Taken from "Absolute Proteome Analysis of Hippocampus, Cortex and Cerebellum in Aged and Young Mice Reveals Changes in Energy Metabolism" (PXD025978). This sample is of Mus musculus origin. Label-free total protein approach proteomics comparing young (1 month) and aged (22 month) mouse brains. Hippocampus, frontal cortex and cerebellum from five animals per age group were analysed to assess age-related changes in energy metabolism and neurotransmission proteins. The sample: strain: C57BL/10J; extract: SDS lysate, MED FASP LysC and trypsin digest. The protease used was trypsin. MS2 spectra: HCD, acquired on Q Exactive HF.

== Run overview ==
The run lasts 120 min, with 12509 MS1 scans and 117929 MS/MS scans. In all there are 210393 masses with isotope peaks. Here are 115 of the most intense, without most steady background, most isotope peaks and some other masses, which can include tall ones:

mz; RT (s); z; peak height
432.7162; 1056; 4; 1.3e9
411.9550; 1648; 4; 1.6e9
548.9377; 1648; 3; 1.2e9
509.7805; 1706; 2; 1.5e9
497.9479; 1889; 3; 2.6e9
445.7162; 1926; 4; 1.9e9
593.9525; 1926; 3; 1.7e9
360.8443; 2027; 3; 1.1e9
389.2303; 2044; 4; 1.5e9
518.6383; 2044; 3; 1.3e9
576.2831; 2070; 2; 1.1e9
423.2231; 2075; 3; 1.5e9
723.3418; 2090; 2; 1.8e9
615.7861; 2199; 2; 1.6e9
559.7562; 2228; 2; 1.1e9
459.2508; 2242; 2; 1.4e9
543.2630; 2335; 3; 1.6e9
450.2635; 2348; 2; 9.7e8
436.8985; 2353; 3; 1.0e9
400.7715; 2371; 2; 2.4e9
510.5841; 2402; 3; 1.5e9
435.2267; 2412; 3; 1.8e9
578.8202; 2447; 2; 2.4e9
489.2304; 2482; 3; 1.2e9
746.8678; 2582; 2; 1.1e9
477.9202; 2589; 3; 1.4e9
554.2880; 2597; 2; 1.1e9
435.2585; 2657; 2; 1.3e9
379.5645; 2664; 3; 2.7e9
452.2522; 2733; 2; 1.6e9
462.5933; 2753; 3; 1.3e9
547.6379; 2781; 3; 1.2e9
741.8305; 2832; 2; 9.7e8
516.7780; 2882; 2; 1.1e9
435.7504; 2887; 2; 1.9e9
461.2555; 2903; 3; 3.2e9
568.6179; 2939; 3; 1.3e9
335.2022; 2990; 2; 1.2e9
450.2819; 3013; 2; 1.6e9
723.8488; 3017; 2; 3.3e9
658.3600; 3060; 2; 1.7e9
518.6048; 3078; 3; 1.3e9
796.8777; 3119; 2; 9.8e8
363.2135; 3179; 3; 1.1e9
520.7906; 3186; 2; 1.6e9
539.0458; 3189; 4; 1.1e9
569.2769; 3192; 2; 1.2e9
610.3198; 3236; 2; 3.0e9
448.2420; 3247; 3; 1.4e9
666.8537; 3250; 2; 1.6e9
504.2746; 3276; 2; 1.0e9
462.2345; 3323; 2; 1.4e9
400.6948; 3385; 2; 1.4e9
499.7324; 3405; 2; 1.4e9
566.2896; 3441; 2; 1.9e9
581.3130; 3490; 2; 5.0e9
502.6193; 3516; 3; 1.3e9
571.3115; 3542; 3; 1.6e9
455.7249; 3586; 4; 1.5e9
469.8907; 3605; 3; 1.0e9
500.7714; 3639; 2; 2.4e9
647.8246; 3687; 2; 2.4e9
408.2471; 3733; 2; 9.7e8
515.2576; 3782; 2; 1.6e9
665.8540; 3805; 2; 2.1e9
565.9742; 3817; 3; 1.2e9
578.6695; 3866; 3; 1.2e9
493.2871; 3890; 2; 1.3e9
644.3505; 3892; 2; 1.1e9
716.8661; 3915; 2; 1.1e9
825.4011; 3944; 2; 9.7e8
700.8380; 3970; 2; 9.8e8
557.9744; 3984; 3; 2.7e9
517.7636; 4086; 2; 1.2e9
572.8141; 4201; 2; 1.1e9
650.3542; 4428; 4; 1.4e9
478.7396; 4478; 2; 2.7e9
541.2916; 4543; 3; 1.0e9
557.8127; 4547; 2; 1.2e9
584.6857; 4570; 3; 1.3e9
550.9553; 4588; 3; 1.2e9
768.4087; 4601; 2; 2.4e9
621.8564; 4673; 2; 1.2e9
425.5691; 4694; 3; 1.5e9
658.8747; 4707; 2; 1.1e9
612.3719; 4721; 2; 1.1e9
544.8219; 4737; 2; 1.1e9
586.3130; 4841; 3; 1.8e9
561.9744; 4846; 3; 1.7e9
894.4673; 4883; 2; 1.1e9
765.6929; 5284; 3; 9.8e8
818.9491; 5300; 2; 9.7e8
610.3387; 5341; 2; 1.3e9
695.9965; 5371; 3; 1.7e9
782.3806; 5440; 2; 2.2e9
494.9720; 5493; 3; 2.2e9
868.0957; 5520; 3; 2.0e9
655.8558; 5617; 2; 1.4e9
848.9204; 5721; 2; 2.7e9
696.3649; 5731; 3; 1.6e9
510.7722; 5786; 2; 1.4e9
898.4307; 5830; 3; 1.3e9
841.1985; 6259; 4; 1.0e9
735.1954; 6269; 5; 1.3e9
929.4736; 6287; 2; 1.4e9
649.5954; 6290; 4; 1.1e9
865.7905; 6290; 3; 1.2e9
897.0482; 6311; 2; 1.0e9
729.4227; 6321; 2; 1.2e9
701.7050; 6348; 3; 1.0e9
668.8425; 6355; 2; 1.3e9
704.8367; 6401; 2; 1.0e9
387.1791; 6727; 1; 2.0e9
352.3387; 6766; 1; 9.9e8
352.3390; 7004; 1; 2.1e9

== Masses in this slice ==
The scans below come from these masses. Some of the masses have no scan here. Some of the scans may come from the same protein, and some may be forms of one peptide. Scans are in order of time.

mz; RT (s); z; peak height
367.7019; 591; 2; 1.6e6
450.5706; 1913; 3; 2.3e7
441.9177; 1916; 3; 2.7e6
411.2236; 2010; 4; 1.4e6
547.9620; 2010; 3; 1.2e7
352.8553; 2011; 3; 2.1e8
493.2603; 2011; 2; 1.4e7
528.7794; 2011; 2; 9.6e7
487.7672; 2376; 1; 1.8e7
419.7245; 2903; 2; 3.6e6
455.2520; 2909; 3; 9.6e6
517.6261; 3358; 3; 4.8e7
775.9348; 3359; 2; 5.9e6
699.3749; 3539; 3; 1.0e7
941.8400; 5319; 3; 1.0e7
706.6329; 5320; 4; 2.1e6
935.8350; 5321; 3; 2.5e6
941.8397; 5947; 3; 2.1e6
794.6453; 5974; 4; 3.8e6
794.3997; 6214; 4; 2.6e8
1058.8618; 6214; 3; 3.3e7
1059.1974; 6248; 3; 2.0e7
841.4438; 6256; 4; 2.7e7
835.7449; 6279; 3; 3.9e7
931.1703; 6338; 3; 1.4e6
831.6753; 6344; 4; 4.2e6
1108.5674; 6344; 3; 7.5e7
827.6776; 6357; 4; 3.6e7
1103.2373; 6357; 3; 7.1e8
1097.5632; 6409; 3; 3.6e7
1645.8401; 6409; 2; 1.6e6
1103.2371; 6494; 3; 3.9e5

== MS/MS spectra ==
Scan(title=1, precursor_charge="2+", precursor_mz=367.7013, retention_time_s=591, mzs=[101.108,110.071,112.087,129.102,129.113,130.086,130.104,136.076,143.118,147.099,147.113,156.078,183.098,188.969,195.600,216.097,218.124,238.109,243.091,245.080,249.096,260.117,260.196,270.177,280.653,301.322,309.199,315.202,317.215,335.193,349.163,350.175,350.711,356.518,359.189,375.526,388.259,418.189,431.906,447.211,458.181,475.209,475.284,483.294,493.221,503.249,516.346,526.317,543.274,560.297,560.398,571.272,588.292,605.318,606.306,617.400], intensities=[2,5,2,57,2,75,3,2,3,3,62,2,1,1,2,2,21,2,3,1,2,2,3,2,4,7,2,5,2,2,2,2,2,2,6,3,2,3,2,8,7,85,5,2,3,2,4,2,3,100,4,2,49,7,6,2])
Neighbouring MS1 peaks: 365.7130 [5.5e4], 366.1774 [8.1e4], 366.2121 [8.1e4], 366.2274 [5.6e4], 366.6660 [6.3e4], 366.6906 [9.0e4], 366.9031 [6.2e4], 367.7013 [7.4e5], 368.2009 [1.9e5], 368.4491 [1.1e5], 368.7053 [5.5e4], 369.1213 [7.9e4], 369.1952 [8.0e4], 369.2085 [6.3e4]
Interpretation: CRSAGIK
P(correct): 98%
Protein: Sodium/potassium-transporting ATPase subunit alpha-3 (Atp1a3, Q6PIC6) (or a close relative)
Fragment assignments:
560.297 a6+
475.209 b5+
130.086 y1-NH3+
147.113 y1+
129.102 y1-H2O+
588.292 b6+
447.211 a5+
458.181 b5-NH3+
359.189 prec-NH3++
475.284 y5+
418.189 b4+
243.091 b2-NH3+
130.104 y1-H2O+ isotope
260.196 y2+
260.117 b2+
112.087 Imm-R-NH3
129.113 Imm-R
101.108 Imm-K
317.215 y3+
571.272 b6-NH3+
388.259 y4+
238.109 b5++
216.097 internal-SAG

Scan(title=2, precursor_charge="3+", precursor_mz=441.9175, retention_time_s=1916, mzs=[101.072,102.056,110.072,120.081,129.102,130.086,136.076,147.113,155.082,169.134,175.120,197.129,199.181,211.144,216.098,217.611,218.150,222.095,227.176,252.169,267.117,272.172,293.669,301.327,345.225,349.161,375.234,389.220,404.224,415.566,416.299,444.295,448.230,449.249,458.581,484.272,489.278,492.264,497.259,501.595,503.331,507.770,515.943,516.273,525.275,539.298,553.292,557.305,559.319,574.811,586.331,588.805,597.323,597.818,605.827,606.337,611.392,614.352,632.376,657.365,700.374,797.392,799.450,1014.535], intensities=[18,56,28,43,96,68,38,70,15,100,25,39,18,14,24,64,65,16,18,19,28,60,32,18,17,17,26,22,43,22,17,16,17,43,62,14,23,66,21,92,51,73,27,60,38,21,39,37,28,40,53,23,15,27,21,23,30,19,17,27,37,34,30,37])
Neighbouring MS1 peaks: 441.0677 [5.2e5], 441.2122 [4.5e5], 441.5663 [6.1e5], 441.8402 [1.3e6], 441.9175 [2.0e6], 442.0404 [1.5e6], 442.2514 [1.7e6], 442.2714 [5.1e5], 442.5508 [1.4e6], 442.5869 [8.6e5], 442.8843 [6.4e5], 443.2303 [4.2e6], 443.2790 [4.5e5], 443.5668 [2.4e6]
Interpretation: IPVSQVNPRDAK
P(correct): 99%
Protein: Sodium/potassium-transporting ATPase subunit alpha-3 (Atp1a3, Q6PIC6)
Fragment assignments:
129.102 y1-H2O+
507.770 y9++
147.113 y1+
130.086 y1-NH3+
218.150 y2+
586.331 y5+
404.224 y11+++
557.305 y10++
700.374 y6+
1014.535 y9+
293.669 y5++
799.450 y7+
489.278 y4+
605.827 y11++
101.072 Imm-Q
597.323 y11-NH3++
211.144 b2+

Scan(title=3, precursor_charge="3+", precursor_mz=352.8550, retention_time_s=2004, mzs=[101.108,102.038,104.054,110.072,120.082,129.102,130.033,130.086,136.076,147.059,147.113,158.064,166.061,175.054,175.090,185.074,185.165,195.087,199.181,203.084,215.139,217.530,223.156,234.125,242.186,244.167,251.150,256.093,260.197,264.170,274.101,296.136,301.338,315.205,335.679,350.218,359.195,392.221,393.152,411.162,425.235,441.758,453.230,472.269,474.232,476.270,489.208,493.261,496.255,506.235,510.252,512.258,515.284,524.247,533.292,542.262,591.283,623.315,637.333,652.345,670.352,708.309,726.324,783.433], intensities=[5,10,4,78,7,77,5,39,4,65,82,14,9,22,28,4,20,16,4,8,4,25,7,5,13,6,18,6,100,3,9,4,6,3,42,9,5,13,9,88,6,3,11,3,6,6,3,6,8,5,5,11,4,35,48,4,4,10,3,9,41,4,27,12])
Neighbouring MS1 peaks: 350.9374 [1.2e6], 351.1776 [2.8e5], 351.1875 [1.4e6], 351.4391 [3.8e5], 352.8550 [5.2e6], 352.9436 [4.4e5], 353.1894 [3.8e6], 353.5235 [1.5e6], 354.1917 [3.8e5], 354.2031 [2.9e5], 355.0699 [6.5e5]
Interpretation: ACVIHGTDLK
P(correct): 99%
Protein: Sodium/potassium-transporting ATPase subunit alpha-3 (Atp1a3, Q6PIC6)
Fragment assignments:
260.197 y2+
411.162 internal-HGTD
147.113 y1+
110.072 Imm-H
129.102 y1-H2O+
147.059 a2+
533.292 y5+
335.679 y6++
670.352 y6+
130.086 y1-NH3+
175.090 internal-CV-CO
175.054 b2+
251.150 internal-IH
195.087 internal-HG
242.186 y2-H2O+
392.221 y7++
783.433 y7+
453.230 internal-CVIH
350.218 internal-VIH
274.101 internal-GTD
652.345 y6-H2O+
203.084 internal-CV
223.156 internal-IH-CO
256.093 internal-GTD-H2O
476.270 y4+
493.261 y9++
101.108 Imm-K
296.136 internal-HGT
515.284 y5-H2O+
441.758 y8++

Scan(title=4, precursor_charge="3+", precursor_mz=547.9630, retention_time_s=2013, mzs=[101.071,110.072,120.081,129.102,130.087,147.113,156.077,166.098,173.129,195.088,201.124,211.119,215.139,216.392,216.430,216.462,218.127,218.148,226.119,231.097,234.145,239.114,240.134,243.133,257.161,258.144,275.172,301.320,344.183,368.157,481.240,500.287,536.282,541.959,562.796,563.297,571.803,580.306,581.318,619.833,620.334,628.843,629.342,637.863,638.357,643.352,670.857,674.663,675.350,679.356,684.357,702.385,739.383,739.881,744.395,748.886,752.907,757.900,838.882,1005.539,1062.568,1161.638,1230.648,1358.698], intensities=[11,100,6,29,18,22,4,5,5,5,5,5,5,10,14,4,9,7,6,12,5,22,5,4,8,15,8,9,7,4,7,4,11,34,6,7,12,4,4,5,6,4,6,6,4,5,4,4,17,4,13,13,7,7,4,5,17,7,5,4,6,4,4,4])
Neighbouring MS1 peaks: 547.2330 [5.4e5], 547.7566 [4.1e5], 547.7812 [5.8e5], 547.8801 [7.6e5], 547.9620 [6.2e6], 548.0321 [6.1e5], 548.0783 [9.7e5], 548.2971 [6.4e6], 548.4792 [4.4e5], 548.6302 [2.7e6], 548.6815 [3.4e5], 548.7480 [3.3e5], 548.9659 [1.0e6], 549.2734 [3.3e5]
Interpretation: HTEIVFARTSPQQK
P(correct): 99%
Protein: Sodium/potassium-transporting ATPase subunit alpha-3 (Atp1a3, Q6PIC6) (or a close relative)
Fragment assignments:
110.072 Imm-H
541.959 prec-H2O+++
129.102 y1-H2O+
147.113 y1+
239.114 b2+
130.087 y1-NH3+
675.350 b12-H2O++
752.907 y13++
258.144 y2-NH3+
684.357 b12++
702.385 y12++
571.803 b10++
231.097 internal-TE
101.071 Imm-Q
275.172 y2+
257.161 y2-H2O+
739.881 b13-NH3++
481.240 b4+
344.183 internal-TEI
739.383 b13-H2O++
563.297 b10-H2O++ isotope
1062.568 y9+
120.081 Imm-F
637.863 y11++
562.796 b10-H2O++
620.334 b11++
226.119 internal-PQ
215.139 internal-EI-CO
211.119 a2+
368.157 b3+
1161.638 y10+
580.306 b5+
581.318 y10++
500.287 y4+
744.395 y13-NH3++
243.133 internal-EI

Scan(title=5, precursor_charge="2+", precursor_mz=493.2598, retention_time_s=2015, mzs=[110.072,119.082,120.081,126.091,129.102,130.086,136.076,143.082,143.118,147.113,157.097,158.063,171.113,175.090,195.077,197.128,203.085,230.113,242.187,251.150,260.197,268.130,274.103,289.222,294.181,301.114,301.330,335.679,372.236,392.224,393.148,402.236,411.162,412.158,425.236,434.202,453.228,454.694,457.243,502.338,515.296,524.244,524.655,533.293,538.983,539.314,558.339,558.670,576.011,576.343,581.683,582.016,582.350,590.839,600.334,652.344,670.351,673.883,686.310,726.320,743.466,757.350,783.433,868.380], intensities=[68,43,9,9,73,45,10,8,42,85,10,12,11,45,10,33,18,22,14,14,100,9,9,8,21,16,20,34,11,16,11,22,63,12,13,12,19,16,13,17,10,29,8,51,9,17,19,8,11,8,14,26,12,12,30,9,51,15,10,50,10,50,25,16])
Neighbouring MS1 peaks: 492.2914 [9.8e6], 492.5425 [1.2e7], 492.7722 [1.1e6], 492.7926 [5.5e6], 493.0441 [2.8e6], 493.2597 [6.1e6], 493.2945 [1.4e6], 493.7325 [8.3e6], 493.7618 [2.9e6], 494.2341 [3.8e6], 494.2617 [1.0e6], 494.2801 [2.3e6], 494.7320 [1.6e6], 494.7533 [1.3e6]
Against scan 3, this peptide measures about 71.04 Da lighter. The two peak together, so the shorter may have broken off the longer in the ion source. The peaks in common include scan 3's y1+, y2+, y5+, y6+, y6++, y7+ and y7++.
Interpretation: CVIHGTDLK
P(correct): 99%
Protein: Sodium/potassium-transporting ATPase subunit alpha-3 (Atp1a3, Q6PIC6)
Fragment assignments:
260.197 y2+
147.113 y1+
129.102 y1-H2O+
110.072 Imm-H
411.162 internal-HGTD
670.351 y6+
533.293 y5+
726.320 b7+
175.090 a2+
130.086 y1-NH3+
335.679 y6++
783.433 y7+
453.228 b4+
203.085 b2+
392.224 y7++
251.150 internal-IH
242.187 y2-H2O+
425.236 a4+
274.103 internal-GTD
652.344 y6-H2O+

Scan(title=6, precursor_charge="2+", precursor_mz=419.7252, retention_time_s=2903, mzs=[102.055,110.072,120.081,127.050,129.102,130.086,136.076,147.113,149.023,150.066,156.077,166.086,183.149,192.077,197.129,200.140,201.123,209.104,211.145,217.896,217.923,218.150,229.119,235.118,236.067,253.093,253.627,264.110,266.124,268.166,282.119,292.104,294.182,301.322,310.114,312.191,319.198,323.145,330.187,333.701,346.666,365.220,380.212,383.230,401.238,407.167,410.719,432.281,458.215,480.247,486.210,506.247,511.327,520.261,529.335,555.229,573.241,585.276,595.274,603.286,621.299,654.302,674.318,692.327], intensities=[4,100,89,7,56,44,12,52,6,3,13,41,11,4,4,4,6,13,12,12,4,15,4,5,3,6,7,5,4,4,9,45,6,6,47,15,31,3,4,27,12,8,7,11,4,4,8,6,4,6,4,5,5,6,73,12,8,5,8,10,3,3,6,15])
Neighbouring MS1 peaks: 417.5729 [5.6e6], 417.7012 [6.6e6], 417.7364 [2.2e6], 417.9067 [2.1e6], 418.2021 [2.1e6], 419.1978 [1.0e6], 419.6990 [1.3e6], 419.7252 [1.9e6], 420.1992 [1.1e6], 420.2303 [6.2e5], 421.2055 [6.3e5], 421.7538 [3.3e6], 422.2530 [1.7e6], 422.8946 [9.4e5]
Interpretation: GDHPITAK
P(correct): 99%
Protein: Sodium/potassium-transporting ATPase subunit alpha-3 (Atp1a3, Q6PIC6) (or a close relative)
Fragment assignments:
110.072 Imm-H
529.335 y5+
129.102 y1-H2O+
147.113 y1+
310.114 b3+
292.104 b3-H2O+
130.086 y1-NH3+
319.198 y3+
333.701 y6++
312.191 internal-PIT
218.150 y2+
211.145 internal-PI
183.149 internal-PI-CO
383.230 internal-PITA
603.286 b6-H2O+
282.119 a3+
410.719 prec-H2O++
253.093 internal-DH
432.281 y4+
294.182 internal-PIT-H2O
201.123 y2-NH3+
235.118 internal-HP
511.327 y5-H2O+
200.140 y2-H2O+
407.167 b4+
621.299 b6+

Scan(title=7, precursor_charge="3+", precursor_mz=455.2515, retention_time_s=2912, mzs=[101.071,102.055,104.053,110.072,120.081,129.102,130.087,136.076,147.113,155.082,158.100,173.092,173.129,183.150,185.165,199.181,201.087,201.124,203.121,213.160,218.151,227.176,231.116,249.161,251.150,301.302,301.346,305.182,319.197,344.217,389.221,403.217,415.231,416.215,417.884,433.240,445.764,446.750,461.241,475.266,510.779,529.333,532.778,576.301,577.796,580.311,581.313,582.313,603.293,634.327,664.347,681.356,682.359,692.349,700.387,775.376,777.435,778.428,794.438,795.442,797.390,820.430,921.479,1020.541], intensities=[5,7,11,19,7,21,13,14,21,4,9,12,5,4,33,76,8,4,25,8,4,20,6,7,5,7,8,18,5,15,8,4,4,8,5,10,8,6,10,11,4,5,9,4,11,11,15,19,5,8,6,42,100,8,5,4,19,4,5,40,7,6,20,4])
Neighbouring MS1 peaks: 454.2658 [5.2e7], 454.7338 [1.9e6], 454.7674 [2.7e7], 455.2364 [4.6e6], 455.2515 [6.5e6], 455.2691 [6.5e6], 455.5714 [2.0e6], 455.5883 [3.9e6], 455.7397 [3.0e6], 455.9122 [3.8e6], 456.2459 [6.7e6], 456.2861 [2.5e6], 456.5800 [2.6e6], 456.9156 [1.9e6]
Against scan 6, this peptide measures about 525.30 Da heavier. The peaks in common include scan 6's y1+, y2+, y3+ and y5+.
Interpretation: VIMVTGD(-h2o)HPITAK
P(correct): 80%
Next best: VIMVT(-h2o)GDHPITAK - 5%; something unlisted - 15%
Protein: Sodium/potassium-transporting ATPase subunit alpha-3 (Atp1a3, Q6PIC6) (or a close relative)
Fragment assignments for the first candidate:
185.165 a2+
129.102 y1-H2O+
147.113 y1+
921.479 y9+
110.072 Imm-H
130.087 y1-NH3+
104.053 Imm-M
461.241 y9++
213.160 b2+
820.430 y8+
529.333 y5+
319.197 y3+
510.779 y10++
1020.541 y10+
576.301 y11++
218.151 y2+
201.124 y2-NH3+

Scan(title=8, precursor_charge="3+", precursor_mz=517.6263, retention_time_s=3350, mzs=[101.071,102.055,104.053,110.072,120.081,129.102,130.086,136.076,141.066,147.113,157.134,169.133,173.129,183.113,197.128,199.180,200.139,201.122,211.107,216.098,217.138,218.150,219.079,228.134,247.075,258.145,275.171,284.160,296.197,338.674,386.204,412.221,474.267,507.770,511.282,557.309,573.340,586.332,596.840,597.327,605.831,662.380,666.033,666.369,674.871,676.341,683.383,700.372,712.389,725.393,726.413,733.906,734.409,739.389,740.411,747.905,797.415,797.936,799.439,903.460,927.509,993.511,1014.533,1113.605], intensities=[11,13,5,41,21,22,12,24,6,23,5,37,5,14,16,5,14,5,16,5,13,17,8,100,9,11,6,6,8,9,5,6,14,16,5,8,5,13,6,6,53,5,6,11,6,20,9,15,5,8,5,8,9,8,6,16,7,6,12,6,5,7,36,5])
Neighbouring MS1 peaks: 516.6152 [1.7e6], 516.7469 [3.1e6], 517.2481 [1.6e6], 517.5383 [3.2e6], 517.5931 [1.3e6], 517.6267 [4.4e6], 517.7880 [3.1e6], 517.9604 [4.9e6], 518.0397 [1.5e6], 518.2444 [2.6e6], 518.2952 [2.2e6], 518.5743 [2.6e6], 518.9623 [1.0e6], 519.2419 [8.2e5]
Compared with scan 2, this peptide measures about 227.13 Da heavier. Recurring here: scan 2's y2+, y5+, y6+, y7+, y9+, y9++, y10++ and y11++.
Interpretation: LNIPVSQVNPRDAK
P(correct): 99%
Protein: Sodium/potassium-transporting ATPase subunit alpha-3 (Atp1a3, Q6PIC6)
Fragment assignments:
228.134 b2+
605.831 y11++
169.133 internal-PV-CO
1014.533 y9+
147.113 y1+
129.102 y1-H2O+
218.150 y2+
197.128 internal-PV
211.107 b2-NH3+
507.770 y9++
700.372 y6+
200.139 a2+
586.332 y5+
130.086 y1-NH3+
799.439 y7+
101.071 Imm-Q
734.409 b7-H2O+
557.309 y10++
412.221 internal-PVSQ
597.327 y11-NH3++
284.160 internal-PVS
201.122 y2-NH3+
662.380 y12++
1113.605 y10+
216.098 internal-SQ
927.509 y8+

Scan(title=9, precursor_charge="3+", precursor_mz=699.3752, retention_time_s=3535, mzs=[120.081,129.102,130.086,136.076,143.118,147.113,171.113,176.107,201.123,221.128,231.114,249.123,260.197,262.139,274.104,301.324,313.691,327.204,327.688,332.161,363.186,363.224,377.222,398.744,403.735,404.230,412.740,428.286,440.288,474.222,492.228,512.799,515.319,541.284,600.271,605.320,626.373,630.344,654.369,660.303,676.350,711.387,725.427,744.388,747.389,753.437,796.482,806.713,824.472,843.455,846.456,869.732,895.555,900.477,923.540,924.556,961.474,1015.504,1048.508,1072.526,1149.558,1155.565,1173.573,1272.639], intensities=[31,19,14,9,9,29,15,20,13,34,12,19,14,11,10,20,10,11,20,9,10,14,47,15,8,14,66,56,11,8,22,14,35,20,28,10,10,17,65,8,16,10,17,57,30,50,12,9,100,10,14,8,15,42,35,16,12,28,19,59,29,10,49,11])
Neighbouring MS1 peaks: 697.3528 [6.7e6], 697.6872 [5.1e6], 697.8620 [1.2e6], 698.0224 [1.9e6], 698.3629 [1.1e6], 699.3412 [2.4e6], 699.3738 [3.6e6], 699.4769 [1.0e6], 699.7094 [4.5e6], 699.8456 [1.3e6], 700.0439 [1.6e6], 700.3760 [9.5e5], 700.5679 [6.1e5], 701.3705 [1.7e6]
Interpretation: QRQGAIVAVTGDGVNDSPALK
P(correct): 99%
Protein: Sodium/potassium-transporting ATPase subunit alpha-3 (Atp1a3, Q6PIC6) (or a close relative)
Fragment assignments:
824.472 b8+
412.740 b8++
654.369 b6+
1072.526 y11+
744.388 y7+
428.286 y4+
753.437 b7+
1173.573 y12+
377.222 b7++
900.477 y9+
923.540 b9+
515.319 y5+
147.113 y1+
1015.504 y10+
327.688 b6++
541.284 b5+
129.102 y1-H2O+
630.344 y6+
171.113 internal-VA
512.799 b10++
260.197 y2+
404.230 b8-NH3++
130.086 y1-NH3+
201.123 internal-VT
796.482 a8+
262.139 b5-H2O++
1272.639 y13+
843.455 y8+
626.373 a6+
274.104 internal-TGD
1155.565 y12-H2O+
143.118 internal-VA-CO
403.735 b8-H2O++

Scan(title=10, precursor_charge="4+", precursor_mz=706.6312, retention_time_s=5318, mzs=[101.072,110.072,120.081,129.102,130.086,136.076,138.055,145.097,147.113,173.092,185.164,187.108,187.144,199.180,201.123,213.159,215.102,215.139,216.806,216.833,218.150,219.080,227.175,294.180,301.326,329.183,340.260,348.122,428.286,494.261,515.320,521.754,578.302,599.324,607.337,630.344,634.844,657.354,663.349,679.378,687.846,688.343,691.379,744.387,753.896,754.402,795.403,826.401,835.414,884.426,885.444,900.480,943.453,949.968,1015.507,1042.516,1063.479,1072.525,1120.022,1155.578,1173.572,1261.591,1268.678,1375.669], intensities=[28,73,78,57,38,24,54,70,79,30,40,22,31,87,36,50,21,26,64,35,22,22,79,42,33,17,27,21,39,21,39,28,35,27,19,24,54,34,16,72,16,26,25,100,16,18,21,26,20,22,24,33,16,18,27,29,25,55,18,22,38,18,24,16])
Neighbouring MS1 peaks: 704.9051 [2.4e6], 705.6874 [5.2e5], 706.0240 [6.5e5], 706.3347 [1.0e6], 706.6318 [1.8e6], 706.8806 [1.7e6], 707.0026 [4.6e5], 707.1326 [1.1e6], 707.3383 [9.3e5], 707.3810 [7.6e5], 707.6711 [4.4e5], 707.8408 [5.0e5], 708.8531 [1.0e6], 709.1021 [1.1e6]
Compared with scan 9, this peptide measures about 727.39 Da heavier. The peaks in common include scan 9's y4+, y5+, y6+, y7+, y9+, y10+, y11+ and y12+. Moved by the same mass, divided by the ion's charge: that scan's b5+ to 1268.678 (b12+ here), b6++ to 691.379 (b13++ here).
Interpretation: LIIVEGCQRQGAIVAVTGDGVNDSPALK
P(correct): 98%
Protein: Sodium/potassium-transporting ATPase subunit alpha-3 (Atp1a3, Q6PIC6) (or a close relative)
Fragment assignments:
744.387 y7+
199.180 a2+
147.113 y1+
227.175 b2+
129.102 y1-H2O+
1072.525 y11+
634.844 b12++
428.286 y4+
515.320 y5+
1173.572 y12+
130.086 y1-NH3+
900.480 y9+
101.072 Imm-Q
1015.507 y10+
599.324 b11++
340.260 b3+
691.379 b13++
630.344 y6+
1268.678 b12+
329.183 internal-AVTG

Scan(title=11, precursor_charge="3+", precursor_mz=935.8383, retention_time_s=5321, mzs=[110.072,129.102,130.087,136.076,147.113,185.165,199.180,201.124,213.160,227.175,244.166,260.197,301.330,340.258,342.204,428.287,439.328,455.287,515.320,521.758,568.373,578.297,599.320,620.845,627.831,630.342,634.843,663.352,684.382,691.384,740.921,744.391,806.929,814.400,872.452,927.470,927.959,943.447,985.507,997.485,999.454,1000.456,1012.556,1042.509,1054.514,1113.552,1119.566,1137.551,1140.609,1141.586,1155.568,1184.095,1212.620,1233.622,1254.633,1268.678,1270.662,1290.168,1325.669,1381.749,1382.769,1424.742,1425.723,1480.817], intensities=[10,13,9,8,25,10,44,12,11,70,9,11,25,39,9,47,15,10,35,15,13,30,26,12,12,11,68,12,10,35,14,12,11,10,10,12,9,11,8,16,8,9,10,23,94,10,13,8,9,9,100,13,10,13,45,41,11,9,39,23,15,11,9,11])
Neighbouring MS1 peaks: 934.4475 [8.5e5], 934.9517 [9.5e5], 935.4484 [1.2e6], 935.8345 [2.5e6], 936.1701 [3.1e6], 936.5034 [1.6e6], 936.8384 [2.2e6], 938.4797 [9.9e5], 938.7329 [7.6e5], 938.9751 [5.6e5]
Compared with scan 10, this peptide measures about 18.00 Da lighter. The peaks in common include that scan's b12+, b12++, b13++, y1+, y4+, y5+, y6+ and y7+. Shifted by that mass: scan 10's y10+ to 997.485, y11+ to 1054.514, y12+ to 1155.568.
Interpretation: LIIVEGCQRQGAIVAVTGD(-h2o)GVNDSPALK
P(correct): 85%
Next best: something unlisted - 15%
Protein: Sodium/potassium-transporting ATPase subunit alpha-3 (Atp1a3, Q6PIC6) (or a close relative)
Fragment assignments:
1155.568 y12+
1054.514 y11+
227.175 b2+
634.843 b12++
428.287 y4+
1254.633 y13+
199.180 a2+
1268.678 b12+
340.258 b3+
1325.669 y14+
691.384 b13++
515.320 y5+
578.297 y12++
599.320 b11++
147.113 y1+
1381.749 b13+
997.485 y10+
439.328 b4+
740.921 b14++
1119.566 y23++
1184.095 y24++
129.102 y1-H2O+
1233.622 y25++
568.373 b5+
627.831 y13++
744.391 y7+
201.124 internal-VT
1480.817 b14+
1424.742 y15+
260.197 y2+
213.160 internal-IV
630.342 y6+
185.165 internal-IV-CO
455.287 internal-IIVE
1012.556 b9+
130.087 y1-NH3+
342.204 internal-IVE
1140.609 b10+
1290.168 y26++
1137.551 y12-H2O+

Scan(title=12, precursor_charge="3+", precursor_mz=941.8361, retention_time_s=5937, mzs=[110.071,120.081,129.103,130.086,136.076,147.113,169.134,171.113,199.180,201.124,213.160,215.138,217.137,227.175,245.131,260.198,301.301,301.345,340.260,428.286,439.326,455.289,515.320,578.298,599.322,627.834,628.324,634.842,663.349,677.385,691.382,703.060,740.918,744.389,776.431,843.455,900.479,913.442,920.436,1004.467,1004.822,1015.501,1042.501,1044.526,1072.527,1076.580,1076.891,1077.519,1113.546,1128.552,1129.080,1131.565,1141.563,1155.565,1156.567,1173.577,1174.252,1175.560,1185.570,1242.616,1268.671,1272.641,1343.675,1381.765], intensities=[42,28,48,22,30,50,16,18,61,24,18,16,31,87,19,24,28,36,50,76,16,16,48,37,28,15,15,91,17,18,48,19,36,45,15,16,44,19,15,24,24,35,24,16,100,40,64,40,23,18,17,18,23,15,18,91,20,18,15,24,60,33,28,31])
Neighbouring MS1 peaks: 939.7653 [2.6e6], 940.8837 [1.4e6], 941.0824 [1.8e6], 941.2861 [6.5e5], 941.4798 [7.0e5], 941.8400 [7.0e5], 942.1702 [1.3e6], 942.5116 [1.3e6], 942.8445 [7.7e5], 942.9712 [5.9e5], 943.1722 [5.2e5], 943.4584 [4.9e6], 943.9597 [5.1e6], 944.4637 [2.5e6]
The same neutral mass as scan 10, in a different charge state, but 10 min later. Recurring here: scan 10's y1+, y4+, y5+, y7+, y9+, y10+, y11+ and y12+.
Interpretation: LIIVEGCQRQGAIVAVTGDGVNDSPALK
P(correct): 99%
Protein: Sodium/potassium-transporting ATPase subunit alpha-3 (Atp1a3, Q6PIC6) (or a close relative)
Fragment assignments:
1072.527 y11+
634.842 b12++
1173.577 y12+
227.175 b2+
428.286 y4+
199.180 a2+
1268.671 b12+
340.260 b3+
147.113 y1+
129.103 y1-H2O+
691.382 b13++
515.320 y5+
744.389 y7+
900.479 y9+
740.918 b14++
1015.501 y10+
1272.641 y13+
1381.765 b13+
599.322 b11++
1343.675 y14+
1242.616 y25++
260.198 y2+
201.124 internal-VT
130.086 y1-NH3+
1156.567 y12-H2O+ isotope
171.113 internal-VA
213.160 internal-IV
455.289 internal-IIVE
439.326 b4+
843.455 y8+
1155.565 y12-H2O+
776.431 b15++

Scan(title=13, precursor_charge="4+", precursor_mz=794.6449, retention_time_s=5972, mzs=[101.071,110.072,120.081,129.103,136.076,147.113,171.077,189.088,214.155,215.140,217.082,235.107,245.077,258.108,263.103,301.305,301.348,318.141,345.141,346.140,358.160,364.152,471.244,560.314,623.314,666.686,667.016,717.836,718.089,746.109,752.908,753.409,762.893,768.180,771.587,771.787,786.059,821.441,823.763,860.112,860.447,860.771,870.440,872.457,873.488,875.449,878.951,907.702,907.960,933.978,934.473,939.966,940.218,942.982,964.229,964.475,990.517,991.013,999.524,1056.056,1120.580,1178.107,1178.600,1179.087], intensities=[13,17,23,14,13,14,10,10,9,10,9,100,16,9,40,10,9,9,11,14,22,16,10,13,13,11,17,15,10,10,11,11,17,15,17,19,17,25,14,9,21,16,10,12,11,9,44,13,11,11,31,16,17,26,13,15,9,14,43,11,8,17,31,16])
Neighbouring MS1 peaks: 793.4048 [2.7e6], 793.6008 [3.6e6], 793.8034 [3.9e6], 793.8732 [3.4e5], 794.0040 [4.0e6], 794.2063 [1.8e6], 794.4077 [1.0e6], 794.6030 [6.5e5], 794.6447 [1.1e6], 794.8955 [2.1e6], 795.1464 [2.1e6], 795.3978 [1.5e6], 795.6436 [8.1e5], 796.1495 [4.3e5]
Interpretation: DFTSEQIDEILQN(deam)HTEIVFARTSPQQK
P(correct): 85%
Next best: something unlisted - 15%
Protein: Sodium/potassium-transporting ATPase subunit alpha-3 (Atp1a3, Q6PIC6)
Fragment assignments:
235.107 a2+
878.951 y15++
999.524 y17++
263.103 b2+
934.473 y16-NH3++
1178.600 y20++ isotope
942.982 y16++
821.441 y14++
120.081 Imm-F
358.160 internal-IDE
1178.107 y20++
667.016 y17+++ isotope
110.072 Imm-H
364.152 b3+
245.077 internal-DE
147.113 y1+
129.103 y1-H2O+
346.140 b3-H2O+
991.013 y17-NH3++
101.071 Imm-Q
753.409 y13++ isotope
345.141 internal-SEQ
1056.056 y18++
933.978 y16-H2O++
752.908 y13++
666.686 y17+++
171.077 internal-TS-H2O
870.440 y15-NH3++
189.088 internal-TS
471.244 internal-IDEI
258.108 internal-EQ
990.517 y17-H2O++
217.082 internal-SE
1120.580 y19++

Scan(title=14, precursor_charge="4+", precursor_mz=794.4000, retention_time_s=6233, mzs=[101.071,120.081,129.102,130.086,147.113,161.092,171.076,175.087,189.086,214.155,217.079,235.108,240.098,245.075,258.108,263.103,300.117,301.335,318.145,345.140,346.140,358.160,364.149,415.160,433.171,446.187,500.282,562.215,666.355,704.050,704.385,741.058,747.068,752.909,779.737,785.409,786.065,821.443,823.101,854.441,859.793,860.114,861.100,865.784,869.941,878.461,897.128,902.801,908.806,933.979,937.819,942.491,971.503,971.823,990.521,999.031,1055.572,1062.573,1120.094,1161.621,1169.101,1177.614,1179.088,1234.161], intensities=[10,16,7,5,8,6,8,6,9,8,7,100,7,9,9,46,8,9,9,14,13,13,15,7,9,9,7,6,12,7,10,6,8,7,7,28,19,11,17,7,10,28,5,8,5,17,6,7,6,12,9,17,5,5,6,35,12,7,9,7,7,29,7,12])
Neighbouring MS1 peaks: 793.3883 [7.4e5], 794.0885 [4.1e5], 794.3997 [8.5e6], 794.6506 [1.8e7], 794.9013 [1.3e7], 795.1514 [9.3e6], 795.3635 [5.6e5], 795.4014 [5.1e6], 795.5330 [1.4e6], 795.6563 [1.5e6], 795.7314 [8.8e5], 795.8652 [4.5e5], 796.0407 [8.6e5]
Relative to scan 13, the neutral mass is about 0.98 Da lighter. The peaks in common include scan 13's b2+, b3+, y1+, y13++ and y14++. Moved by the same mass, divided by the ion's charge: that scan's y15++ to 878.461, y16++ to 942.491, y17++ to 999.031, y17+++ to 666.355, y18++ to 1055.572.
Interpretation: DFTSEQIDEILQNHTEIVFARTSPQQK
P(correct): 99%
Protein: Sodium/potassium-transporting ATPase subunit alpha-3 (Atp1a3, Q6PIC6)
Fragment assignments:
235.108 a2+
263.103 b2+
999.031 y17++
1177.614 y20++
785.409 y20+++
878.461 y15++
942.491 y16++
823.101 y21+++
120.081 Imm-F
364.149 b3+
345.140 internal-SEQ
346.140 b3-H2O+
358.160 internal-IDE
933.979 y16-NH3++
1055.572 y18++
666.355 y17+++
1234.161 y21++
821.443 y14++
704.385 y18+++ isotope
101.071 Imm-Q
1120.094 y19++
245.075 internal-DE
433.171 b4-H2O+
446.187 internal-TSEQ
258.108 internal-EQ
189.086 internal-TS
937.819 y24+++
147.113 y1+
171.076 internal-TS-H2O
747.068 y19+++
865.784 y22+++
1062.573 y9+
1169.101 y20-NH3++
752.909 y13++
1161.621 y10+
240.098 internal-EQ-H2O
500.282 y4+
129.102 y1-H2O+
704.050 y18+++
990.521 y17-NH3++
562.215 b5-H2O+
161.092 internal-TS-CO
908.806 y23+++
130.086 y1-NH3+
971.503 y25+++
869.941 y15-NH3++

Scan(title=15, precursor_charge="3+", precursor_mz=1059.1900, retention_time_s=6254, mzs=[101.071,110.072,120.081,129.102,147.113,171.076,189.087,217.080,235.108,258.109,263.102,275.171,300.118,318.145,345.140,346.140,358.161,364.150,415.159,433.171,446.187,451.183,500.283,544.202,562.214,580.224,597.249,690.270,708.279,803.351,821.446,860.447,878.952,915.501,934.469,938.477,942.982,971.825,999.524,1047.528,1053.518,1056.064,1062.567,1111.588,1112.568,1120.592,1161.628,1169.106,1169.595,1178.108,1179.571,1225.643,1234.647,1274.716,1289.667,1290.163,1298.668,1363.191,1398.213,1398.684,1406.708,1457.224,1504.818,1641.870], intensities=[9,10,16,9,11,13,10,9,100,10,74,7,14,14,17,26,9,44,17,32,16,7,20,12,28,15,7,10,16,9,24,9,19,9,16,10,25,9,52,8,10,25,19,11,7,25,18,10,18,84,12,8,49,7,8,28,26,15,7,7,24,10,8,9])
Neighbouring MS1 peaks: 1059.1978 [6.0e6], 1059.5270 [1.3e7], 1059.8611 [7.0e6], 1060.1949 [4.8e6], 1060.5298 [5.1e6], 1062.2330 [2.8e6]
Same neutral mass as scan 13, in a different charge state, but 5 min later. Shared peaks include that scan's y1+, y14++, y15++, y16++, y17++, y18++, y19++ and y20++.
Interpretation: DFTSEQIDEILQN(deam)HTEIVFARTSPQQK
P(correct): 98%
Protein: Sodium/potassium-transporting ATPase subunit alpha-3 (Atp1a3, Q6PIC6)
Fragment assignments:
235.108 a2+
1178.108 y20++
263.102 b2+
999.524 y17++
1234.647 y21++
364.150 b3+
433.171 b4-H2O+
1290.163 y22-NH3++
562.214 b5-H2O+
346.140 b3-H2O+
1298.668 y22++
1056.064 y18++
942.982 y16++
1120.592 y19++
1406.708 y24++
821.446 y14++
500.283 y4+
1062.567 y9+
878.952 y15++
1169.595 y20-NH3++
1161.628 y10+
345.140 internal-SEQ
934.469 y16-NH3++
708.279 b6+
446.187 internal-TSEQ
120.081 Imm-F
1363.191 y23++
580.224 b5+
171.076 internal-TS-H2O
1111.588 y19-H2O++
147.113 y1+
110.072 Imm-H
1053.518 prec-NH3+++
690.270 b6-H2O+
258.109 internal-EQ
1169.106 y20-H2O++
189.087 internal-TS
1457.224 y25++
915.501 y8+
358.161 internal-IDE
101.071 Imm-Q
1641.870 y14+
129.102 y1-H2O+
217.080 internal-SE
971.825 y25+++
803.351 b7-H2O+
1225.643 y21-H2O++
1504.818 y13+
1289.667 y22-H2O++
451.183 b4+
275.171 y2+
1274.716 y11+

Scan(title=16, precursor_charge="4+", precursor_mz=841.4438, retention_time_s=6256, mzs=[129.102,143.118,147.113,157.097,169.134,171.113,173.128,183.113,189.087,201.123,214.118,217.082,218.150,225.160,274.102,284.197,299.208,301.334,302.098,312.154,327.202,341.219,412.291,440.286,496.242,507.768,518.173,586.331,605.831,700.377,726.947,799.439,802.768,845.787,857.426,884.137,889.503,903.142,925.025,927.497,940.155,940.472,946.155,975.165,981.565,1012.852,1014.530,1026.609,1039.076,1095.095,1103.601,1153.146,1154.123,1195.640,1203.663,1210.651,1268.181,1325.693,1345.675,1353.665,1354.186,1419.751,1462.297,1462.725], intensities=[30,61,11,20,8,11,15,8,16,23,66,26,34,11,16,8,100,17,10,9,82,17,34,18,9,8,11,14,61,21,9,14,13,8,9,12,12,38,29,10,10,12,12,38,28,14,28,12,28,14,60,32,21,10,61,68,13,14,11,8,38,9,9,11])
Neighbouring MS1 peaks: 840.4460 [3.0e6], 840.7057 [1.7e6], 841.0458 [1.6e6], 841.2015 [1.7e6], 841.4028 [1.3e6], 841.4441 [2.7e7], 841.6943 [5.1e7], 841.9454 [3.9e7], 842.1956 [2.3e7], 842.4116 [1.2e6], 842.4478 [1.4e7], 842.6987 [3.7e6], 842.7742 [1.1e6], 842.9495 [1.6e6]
Compared with scan 8, this peptide measures about 1811.89 Da heavier. Shared peaks include that scan's y2+, y5+, y6+, y7+, y8+, y9+, y9++ and y11++.
Interpretation: GVGIISEGN(deam)ETVEDIAARLNIPVSQVNPRDAK
P(correct): 95%
Protein: Sodium/potassium-transporting ATPase subunit alpha-3 (Atp1a3, Q6PIC6)
Fragment assignments:
299.208 a4+
327.202 b4+
1210.651 y11+
214.118 b3+
143.118 internal-GI-CO
1203.663 y22++
605.831 y11++
1103.601 y20++
975.165 y27+++
903.142 y25+++
412.291 a5+
218.150 y2+
1153.146 y21++
129.102 a2+
925.025 y17++
1014.530 y9+
1039.076 y19++
981.565 y18++
217.082 internal-SE
201.123 y2-NH3+
700.377 y6+
157.097 b2+
440.286 b5+
341.219 internal-LNI
274.102 internal-SEG
189.087 internal-SE-CO
1012.852 y28+++
586.331 y5+
1325.693 y24++
799.439 y7+
1095.095 y20-NH3++
802.768 y22+++
1268.181 y23++
884.137 y24+++
889.503 y16++
946.155 y26+++
147.113 y1+
171.113 internal-GI
1345.675 y25-NH3++
302.098 internal-EGN(deam)
927.497 y8+
284.197 internal-GII
845.787 y23+++
507.768 y9++

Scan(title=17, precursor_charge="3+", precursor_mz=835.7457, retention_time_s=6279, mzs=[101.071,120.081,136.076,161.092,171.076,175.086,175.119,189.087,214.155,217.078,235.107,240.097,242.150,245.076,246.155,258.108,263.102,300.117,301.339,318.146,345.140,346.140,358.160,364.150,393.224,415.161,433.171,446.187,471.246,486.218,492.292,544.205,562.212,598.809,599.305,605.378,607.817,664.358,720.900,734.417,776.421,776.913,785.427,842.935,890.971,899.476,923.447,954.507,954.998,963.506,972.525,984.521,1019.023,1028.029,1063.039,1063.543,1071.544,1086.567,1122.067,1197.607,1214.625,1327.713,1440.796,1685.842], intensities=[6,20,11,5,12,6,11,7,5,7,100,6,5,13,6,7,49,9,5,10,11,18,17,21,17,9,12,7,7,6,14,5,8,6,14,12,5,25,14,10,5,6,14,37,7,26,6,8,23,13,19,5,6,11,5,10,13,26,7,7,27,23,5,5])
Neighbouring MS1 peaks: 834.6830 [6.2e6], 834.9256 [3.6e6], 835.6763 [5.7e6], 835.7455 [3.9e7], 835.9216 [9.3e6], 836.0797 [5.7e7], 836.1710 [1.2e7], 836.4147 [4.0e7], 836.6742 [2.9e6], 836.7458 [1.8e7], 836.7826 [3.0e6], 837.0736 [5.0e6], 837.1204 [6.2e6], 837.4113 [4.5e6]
Compared with scan 14, the neutral mass is about 669.36 Da lighter. Recurring here: that scan's b2+ and b3+. Moved by the same mass, divided by the ion's charge: that scan's y9+ to 393.224 (y3+ here), y16++ to 607.817 (y10++ here), y17++ to 664.358 (y11++ here), y18++ to 720.900 (y12++ here), y19++ to 785.427 (y13++ here).
Interpretation: DFTSEQIDEILQNHTEIVFAR
P(correct): 99%
Protein: Sodium/potassium-transporting ATPase subunit alpha-3 (Atp1a3, Q6PIC6)
Fragment assignments:
235.107 a2+
263.102 b2+
842.935 y14++
1214.625 y10+
899.476 y15++
1086.567 y9+
664.358 y11++
1327.713 y11+
954.998 y16-NH3++
364.150 b3+
120.081 Imm-F
972.525 y8+
346.140 b3-H2O+
358.160 internal-IDE
393.224 y3+
492.292 y4+
599.305 y10-NH3++
785.427 y13++
720.900 y12++
963.506 y16++
1071.544 y18++
245.076 internal-DE
433.171 b4-H2O+
171.076 internal-TS-H2O
605.378 y5+
1028.029 y17++
175.119 y1+
345.140 internal-SEQ
1063.543 y18-NH3++ isotope
734.417 y6+
954.507 y8-H2O+
562.212 b5-H2O+
471.246 internal-IDEI
446.187 internal-TSEQ
258.108 internal-EQ
189.087 internal-TS
1122.067 y19++
890.971 y15-NH3++
1197.607 y10-NH3+
101.071 Imm-Q
776.913 y13-NH3++
1019.023 y17-H2O++
246.155 y2+
598.809 y10-H2O++
486.218 internal-EQID
240.097 internal-EQ-H2O
1063.039 y18-NH3++
242.150 internal-QI
776.421 y13-H2O++
607.817 y10++
1440.796 y12+
161.092 internal-TS-CO
214.155 internal-QI-CO

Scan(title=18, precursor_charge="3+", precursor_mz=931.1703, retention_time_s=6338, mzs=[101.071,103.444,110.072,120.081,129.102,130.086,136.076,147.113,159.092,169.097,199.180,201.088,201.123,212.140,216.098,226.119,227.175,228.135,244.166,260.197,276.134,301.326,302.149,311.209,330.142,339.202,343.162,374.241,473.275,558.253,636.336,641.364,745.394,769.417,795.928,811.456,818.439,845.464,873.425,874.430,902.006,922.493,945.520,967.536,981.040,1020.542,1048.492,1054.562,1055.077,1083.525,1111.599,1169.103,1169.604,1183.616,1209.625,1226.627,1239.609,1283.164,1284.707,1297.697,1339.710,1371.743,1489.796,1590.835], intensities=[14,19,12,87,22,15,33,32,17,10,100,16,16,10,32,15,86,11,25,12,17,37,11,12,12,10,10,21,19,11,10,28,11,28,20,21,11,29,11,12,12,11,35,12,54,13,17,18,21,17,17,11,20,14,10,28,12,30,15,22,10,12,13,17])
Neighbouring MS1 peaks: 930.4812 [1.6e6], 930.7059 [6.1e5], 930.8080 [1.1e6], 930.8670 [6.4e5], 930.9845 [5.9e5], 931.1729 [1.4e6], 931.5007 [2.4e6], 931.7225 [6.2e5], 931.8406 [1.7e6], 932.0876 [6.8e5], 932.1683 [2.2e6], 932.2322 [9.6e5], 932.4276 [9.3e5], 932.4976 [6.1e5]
Interpretation: ILLDDNFASIVTGVEEGRLIFDNLK
P(correct): 99%
Protein: Sodium/potassium-transporting ATPase subunit alpha-3 (Atp1a3, Q6PIC6) (or a close relative)
Fragment assignments:
199.180 a2+
120.081 Imm-F
227.175 b2+
981.040 y18++
945.520 y17++
147.113 y1+
1283.164 y23++
845.464 y15++
1226.627 y22++
129.102 y1-H2O+
374.241 y3+
795.928 y14++
1169.604 y21++ isotope
1054.562 y19++
1590.835 y14+
1111.599 y20++
201.123 internal-SI
130.086 y1-NH3+
1489.796 y13+
260.197 y2+
902.006 y16++
228.135 internal-NL
1169.103 y21++
745.394 y13++
636.336 y5+
343.162 internal-DNL
1339.710 y24++
1209.625 b22++

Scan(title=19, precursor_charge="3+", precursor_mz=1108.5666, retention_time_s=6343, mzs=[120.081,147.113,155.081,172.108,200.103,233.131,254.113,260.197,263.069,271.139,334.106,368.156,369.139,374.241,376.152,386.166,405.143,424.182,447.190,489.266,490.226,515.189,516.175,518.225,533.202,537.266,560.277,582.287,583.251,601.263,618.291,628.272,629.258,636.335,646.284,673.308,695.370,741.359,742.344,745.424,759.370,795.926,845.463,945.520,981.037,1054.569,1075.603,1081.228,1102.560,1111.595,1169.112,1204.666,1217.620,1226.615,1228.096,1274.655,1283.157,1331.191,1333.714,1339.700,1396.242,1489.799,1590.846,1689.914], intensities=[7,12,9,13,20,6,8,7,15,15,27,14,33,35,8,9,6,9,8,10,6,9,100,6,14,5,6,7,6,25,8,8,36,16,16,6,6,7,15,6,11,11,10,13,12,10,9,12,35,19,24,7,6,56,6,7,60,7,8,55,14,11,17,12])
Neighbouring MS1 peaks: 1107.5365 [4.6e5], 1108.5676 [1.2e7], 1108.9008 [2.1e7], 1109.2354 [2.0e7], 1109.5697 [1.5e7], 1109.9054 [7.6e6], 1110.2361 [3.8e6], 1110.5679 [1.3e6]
Compared with scan 18, the neutral mass is about 532.19 Da heavier. The peaks in common include that scan's y17++, y18++, y19++, y20++, y21++, y22++, y23++ and y24++. Moved by the same mass: that scan's b2+ to 759.370 (b7+ here).
Interpretation: QAADM(ox)ILLDDNFASIVTGVEEGRLIFDNLK
P(correct): 99%
Protein: Sodium/potassium-transporting ATPase subunit alpha-3 (Atp1a3, Q6PIC6) (or a close relative)
Fragment assignments:
516.175 b5-NH3+
1283.157 y23++
1226.615 y22++
1339.700 y24++
629.258 b6-NH3+
1102.560 prec-H2O+++
374.241 y3+
369.139 b4-NH3+
334.106 internal-ADM(ox)
1169.112 y21++
200.103 b2+
1111.595 y20++
1590.846 y14+
646.284 b6+
636.335 y5+
742.344 b7-NH3+
263.069 internal-DM(ox)
271.139 b3+
1396.242 y25++
533.202 b5+
368.156 b4-H2O+
945.520 y17++
172.108 a2+
981.037 y18++
1689.914 y15+
147.113 y1+
795.926 y14++
1489.799 y13+
759.370 b7+
489.266 y4+
845.463 y15++
1054.569 y19++
386.166 b4+
515.189 b5-H2O+
254.113 b3-NH3+
1333.714 y11+
376.152 internal-DM(ox)I
628.272 b6-H2O+
618.291 a6+
447.190 internal-ADM(ox)I
1274.655 y23-NH3++
582.287 b6-CH4SO+
260.197 y2+
741.359 b7-H2O+
1204.666 y10+
1331.191 y24-NH3++
120.081 Imm-F
490.226 internal-IFDN
1217.620 y22-H2O++
695.370 b7-CH4SO+
405.143 internal-AADM(ox)

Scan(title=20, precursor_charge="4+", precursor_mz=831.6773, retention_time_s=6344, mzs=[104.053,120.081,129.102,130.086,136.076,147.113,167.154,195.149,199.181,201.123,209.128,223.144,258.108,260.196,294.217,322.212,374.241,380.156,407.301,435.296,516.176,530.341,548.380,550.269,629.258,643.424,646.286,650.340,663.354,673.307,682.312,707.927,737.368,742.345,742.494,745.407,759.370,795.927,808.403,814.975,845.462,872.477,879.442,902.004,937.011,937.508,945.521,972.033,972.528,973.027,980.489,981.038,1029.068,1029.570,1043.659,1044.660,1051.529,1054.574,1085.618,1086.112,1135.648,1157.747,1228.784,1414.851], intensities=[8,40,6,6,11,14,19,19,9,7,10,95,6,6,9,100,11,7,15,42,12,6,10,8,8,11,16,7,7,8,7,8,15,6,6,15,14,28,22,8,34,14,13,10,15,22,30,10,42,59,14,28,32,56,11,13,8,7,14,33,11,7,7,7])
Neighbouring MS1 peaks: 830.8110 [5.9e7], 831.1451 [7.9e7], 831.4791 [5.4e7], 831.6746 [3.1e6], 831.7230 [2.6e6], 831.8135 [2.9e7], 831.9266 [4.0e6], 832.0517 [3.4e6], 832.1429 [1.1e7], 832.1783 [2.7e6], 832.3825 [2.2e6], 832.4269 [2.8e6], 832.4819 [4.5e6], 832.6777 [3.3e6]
The same neutral mass as scan 19, at another charge and at about the same time. Shared peaks include that scan's y1+, y2+, y3+, y14++, y15++, y17++, y18++ and y19++.
Interpretation: QAADM(ox)ILLDDNFASIVTGVEEGRLIFDNLK
P(correct): 90%
Protein: Sodium/potassium-transporting ATPase subunit alpha-3 (Atp1a3, Q6PIC6) (or a close relative)
Fragment assignments:
973.027 y18-NH3++ isotope
972.528 y18-NH3++
120.081 Imm-F
845.462 y15++
945.521 y17++
795.927 y14++
981.038 y18++
937.508 y17-NH3++ isotope
646.286 b6+
745.407 y13++
937.011 y17-NH3++
147.113 y1+
759.370 b7+
516.176 b5-NH3+
374.241 y3+
972.033 y18-H2O++
902.004 y16++
629.258 b6-NH3+
104.053 Imm-M
1054.574 y19++
260.196 y2+
129.102 y1-H2O+
530.341 internal-RLIF
258.108 internal-AAD
742.345 b7-NH3+
130.086 y1-NH3+
Likely co-fragmented peptide: LCYVALDFEQEMATAASSSSLEK, charge 3, m/z 831.72; its peaks: b5+ 550.269, b6+ 663.354, y7+ 737.368, y8+ 808.403, y9+ 879.442, y10+ 980.489, y11+ 1051.529

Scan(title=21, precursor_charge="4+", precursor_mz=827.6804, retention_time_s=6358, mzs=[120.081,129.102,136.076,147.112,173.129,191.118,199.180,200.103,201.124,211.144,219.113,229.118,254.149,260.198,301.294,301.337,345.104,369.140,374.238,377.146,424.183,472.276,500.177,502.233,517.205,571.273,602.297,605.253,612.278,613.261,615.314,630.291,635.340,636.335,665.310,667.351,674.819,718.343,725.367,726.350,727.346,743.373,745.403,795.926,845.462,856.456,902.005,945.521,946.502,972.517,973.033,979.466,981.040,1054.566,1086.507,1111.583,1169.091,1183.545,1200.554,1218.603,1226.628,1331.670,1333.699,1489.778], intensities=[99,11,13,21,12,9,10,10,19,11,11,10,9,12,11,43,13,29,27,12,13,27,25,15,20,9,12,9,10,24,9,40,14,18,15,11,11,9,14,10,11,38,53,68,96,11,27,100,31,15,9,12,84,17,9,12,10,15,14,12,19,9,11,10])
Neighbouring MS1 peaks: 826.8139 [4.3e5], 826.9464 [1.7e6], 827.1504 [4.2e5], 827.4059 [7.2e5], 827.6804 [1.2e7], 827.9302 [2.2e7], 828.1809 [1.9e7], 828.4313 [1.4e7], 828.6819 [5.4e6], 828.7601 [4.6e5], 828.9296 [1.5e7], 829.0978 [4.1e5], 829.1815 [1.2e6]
Compared with scan 19, the neutral mass is about 15.99 Da lighter. Shared peaks include scan 19's y14++, y15++, y17++, y18++, y19++, y20++, y21++ and y22++. Moved by the same mass: that scan's b5+ to 517.205, b6+ to 630.291, b7+ to 743.373.
Interpretation: QAADMILLDDNFASIVTGVEEGRLIFDNLK
P(correct): 99%
Protein: Sodium/potassium-transporting ATPase subunit alpha-3 (Atp1a3, Q6PIC6) (or a close relative)
Fragment assignments:
945.521 y17++
120.081 Imm-F
845.462 y15++
981.040 y18++
795.926 y14++
745.403 y13++
630.291 b6+
743.373 b7+
369.140 b4-NH3+
374.238 y3+
902.005 y16++
500.177 b5-NH3+
613.261 b6-NH3+
147.112 y1+
517.205 b5+
1226.628 y22++
201.124 internal-SI
636.335 y5+
1054.566 y19++
972.517 y18-NH3++
1183.545 b11-NH3+
1200.554 b11+
725.367 b7-H2O+
345.104 internal-DDN
173.129 internal-SI-CO
1111.583 y20++
260.198 y2+
377.146 internal-DNF
602.297 a6+
129.102 y1-H2O+
667.351 y11++
856.456 b8+
219.113 internal-FA
1333.699 y11+
1489.778 y13+
200.103 b2+
229.118 internal-LD
726.350 b7-NH3+
1169.091 y21++
612.278 b6-H2O+
1086.507 b10+
191.118 internal-FA-CO

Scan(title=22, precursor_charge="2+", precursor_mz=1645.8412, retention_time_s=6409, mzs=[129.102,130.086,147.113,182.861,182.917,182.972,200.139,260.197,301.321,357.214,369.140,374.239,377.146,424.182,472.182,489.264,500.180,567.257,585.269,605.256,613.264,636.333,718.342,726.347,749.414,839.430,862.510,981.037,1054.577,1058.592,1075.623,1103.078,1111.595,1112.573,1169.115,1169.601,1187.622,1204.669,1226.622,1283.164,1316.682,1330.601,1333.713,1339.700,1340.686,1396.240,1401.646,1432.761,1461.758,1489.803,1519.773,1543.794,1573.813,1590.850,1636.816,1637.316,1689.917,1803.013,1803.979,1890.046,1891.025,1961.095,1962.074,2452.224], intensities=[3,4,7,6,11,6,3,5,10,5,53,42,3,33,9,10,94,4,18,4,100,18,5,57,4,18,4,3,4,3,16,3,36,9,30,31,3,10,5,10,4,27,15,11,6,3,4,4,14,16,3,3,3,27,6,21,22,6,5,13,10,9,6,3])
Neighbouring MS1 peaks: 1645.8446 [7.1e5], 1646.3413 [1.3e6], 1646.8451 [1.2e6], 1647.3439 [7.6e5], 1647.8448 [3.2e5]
Compared with scan 21, the neutral mass is about 17.02 Da lighter. Shared peaks include scan 21's y5+, y11+, y13+, y18++, y19++, y20++, y21++ and y22++. Shifted by that mass: that scan's b5+ to 500.180, b6+ to 613.264, b7+ to 726.347, b8+ to 839.430.
Interpretation: (pyro)-QAADMILLDDNFASIVTGVEEGRLIFDNLK
P(correct): 99%
Protein: Sodium/potassium-transporting ATPase subunit alpha-3 (Atp1a3, Q6PIC6) (or a close relative)
Fragment assignments:
613.264 b6+
500.180 b5+
726.347 b7+
369.140 b4+
374.239 y3+
1111.595 y20++
1169.115 y21++
1590.850 y14+
1330.601 b12+
1689.917 y15+
1637.316 prec-NH3++
636.333 y5+
585.269 a6+
839.430 b8+
1489.803 y13+
1075.623 y9+
1333.713 y11+
1461.758 y26++
1890.046 y17+
1339.700 y24++
1283.164 y23++
1204.669 y10+
489.264 y4+
472.182 a5+
1961.095 y18+
147.113 y1+
1636.816 prec-H2O++
1803.013 y16+
1226.622 y22++
357.214 y3-NH3+
260.197 y2+
1316.682 y11-NH3+
749.414 y6+
862.510 y7+
1054.577 y19++
1432.761 y12+
130.086 y1-NH3+
1401.646 b13+
981.037 y18++
1396.240 y25++
1573.813 y14-NH3+
1103.078 y20-NH3++
129.102 y1-H2O+
2452.224 y22+
377.146 internal-DNF
1058.592 y9-NH3+

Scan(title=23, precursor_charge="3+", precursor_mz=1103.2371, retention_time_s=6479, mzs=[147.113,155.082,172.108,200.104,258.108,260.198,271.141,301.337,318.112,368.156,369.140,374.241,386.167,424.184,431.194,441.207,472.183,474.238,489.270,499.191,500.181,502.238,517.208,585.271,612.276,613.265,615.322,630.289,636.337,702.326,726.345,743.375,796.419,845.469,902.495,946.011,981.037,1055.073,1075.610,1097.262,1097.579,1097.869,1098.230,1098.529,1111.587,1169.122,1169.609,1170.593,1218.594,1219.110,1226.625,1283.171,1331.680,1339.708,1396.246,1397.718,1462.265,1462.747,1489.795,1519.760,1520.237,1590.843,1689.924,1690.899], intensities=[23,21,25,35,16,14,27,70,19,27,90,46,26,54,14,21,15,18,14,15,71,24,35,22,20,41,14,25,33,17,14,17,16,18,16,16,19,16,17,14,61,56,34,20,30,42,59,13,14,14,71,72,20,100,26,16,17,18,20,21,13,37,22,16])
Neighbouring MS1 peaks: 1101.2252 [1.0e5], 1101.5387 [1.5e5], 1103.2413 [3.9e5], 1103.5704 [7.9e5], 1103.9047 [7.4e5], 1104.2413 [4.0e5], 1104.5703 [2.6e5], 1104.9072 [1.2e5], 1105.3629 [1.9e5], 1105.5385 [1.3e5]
The same neutral mass as scan 21, at another charge, but 2 min later. Recurring here: that scan's y2+, y3+, y5+, y13+, y15++, y18++, y20++ and y22++.
Interpretation: QAADMILLDDNFASIVTGVEEGRLIFDNLK
P(correct): 99%
Protein: Sodium/potassium-transporting ATPase subunit alpha-3 (Atp1a3, Q6PIC6) (or a close relative)
Fragment assignments:
1339.708 y24++
369.140 b4-NH3+
1283.171 y23++
500.181 b5-NH3+
1226.625 y22++
1097.579 prec-NH3+++
374.241 y3+
1169.122 y21++
613.265 b6-NH3+
1590.843 y14+
517.208 b5+
200.104 b2+
636.337 y5+
1111.587 y20++
368.156 b4-H2O+
271.141 b3+
1396.246 y25++
386.167 b4+
630.289 b6+
172.108 a2+
147.113 y1+
1689.924 y15+
612.276 b6-H2O+
1489.795 y13+
318.112 internal-ADM
981.037 y18++
845.469 y15++
743.375 b7+
1075.610 y9+
258.108 internal-AAD
499.191 b5-H2O+
726.345 b7-NH3+
260.198 y2+
431.194 internal-ADMI
489.270 y4+

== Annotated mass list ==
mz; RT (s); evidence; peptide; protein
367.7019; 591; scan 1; CRSAGIK; Atp1a3 (or a close relative)
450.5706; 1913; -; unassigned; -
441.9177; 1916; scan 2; IPVSQVNPRDAK; Atp1a3
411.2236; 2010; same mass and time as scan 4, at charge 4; HTEIVFARTSPQQK; Atp1a3 (or a close relative)
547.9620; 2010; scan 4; HTEIVFARTSPQQK; Atp1a3 (or a close relative)
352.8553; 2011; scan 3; ACVIHGTDLK; Atp1a3
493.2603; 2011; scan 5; CVIHGTDLK; Atp1a3
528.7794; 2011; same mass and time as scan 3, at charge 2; ACVIHGTDLK; Atp1a3
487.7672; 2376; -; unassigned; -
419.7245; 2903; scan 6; GDHPITAK; Atp1a3 (or a close relative)
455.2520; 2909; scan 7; VIMVTGD(-h2o)HPITAK (site uncertain); Atp1a3 (or a close relative)
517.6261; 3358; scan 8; LNIPVSQVNPRDAK; Atp1a3
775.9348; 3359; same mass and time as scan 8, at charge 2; LNIPVSQVNPRDAK; Atp1a3
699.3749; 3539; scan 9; QRQGAIVAVTGDGVNDSPALK; Atp1a3 (or a close relative)
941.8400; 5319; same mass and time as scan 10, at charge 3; LIIVEGCQRQGAIVAVTGDGVNDSPALK; Atp1a3 (or a close relative)
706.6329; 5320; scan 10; LIIVEGCQRQGAIVAVTGDGVNDSPALK; Atp1a3 (or a close relative)
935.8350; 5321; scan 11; LIIVEGCQRQGAIVAVTGD(-h2o)GVNDSPALK; Atp1a3 (or a close relative)
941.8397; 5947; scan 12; LIIVEGCQRQGAIVAVTGDGVNDSPALK; Atp1a3 (or a close relative)
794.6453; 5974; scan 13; DFTSEQIDEILQN(deam)HTEIVFARTSPQQK; Atp1a3
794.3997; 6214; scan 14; DFTSEQIDEILQNHTEIVFARTSPQQK; Atp1a3
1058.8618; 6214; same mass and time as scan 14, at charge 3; DFTSEQIDEILQNHTEIVFARTSPQQK; Atp1a3
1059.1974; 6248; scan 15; DFTSEQIDEILQN(deam)HTEIVFARTSPQQK; Atp1a3
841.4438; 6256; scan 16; GVGIISEGN(deam)ETVEDIAARLNIPVSQVNPRDAK; Atp1a3
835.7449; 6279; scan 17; DFTSEQIDEILQNHTEIVFAR; Atp1a3
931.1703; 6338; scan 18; ILLDDNFASIVTGVEEGRLIFDNLK; Atp1a3 (or a close relative)
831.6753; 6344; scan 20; QAADM(ox)ILLDDNFASIVTGVEEGRLIFDNLK; Atp1a3 (or a close relative)
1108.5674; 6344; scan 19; QAADM(ox)ILLDDNFASIVTGVEEGRLIFDNLK; Atp1a3 (or a close relative)
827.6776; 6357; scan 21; QAADMILLDDNFASIVTGVEEGRLIFDNLK; Atp1a3 (or a close relative)
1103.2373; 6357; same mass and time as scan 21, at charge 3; QAADMILLDDNFASIVTGVEEGRLIFDNLK; Atp1a3 (or a close relative)
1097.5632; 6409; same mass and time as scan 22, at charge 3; (pyro)-QAADMILLDDNFASIVTGVEEGRLIFDNLK; Atp1a3 (or a close relative)
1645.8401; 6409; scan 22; (pyro)-QAADMILLDDNFASIVTGVEEGRLIFDNLK; Atp1a3 (or a close relative)
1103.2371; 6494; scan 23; QAADMILLDDNFASIVTGVEEGRLIFDNLK; Atp1a3 (or a close relative)

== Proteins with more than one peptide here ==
- Scans 1, 2, 3, 4, 5, 6, 7, 8, 9, 10, 11, 12, 13, 14, 15, 16, 17, 18, 19, 20, 21, 22 and 23: 15 peptides of Sodium/potassium-transporting ATPase subunit alpha-3 (Atp1a3, Q6PIC6). These scans cover residues 596-615, 620-716 and 734-763 of its 1013 residues. 8 of the peptides could also come from a close relative.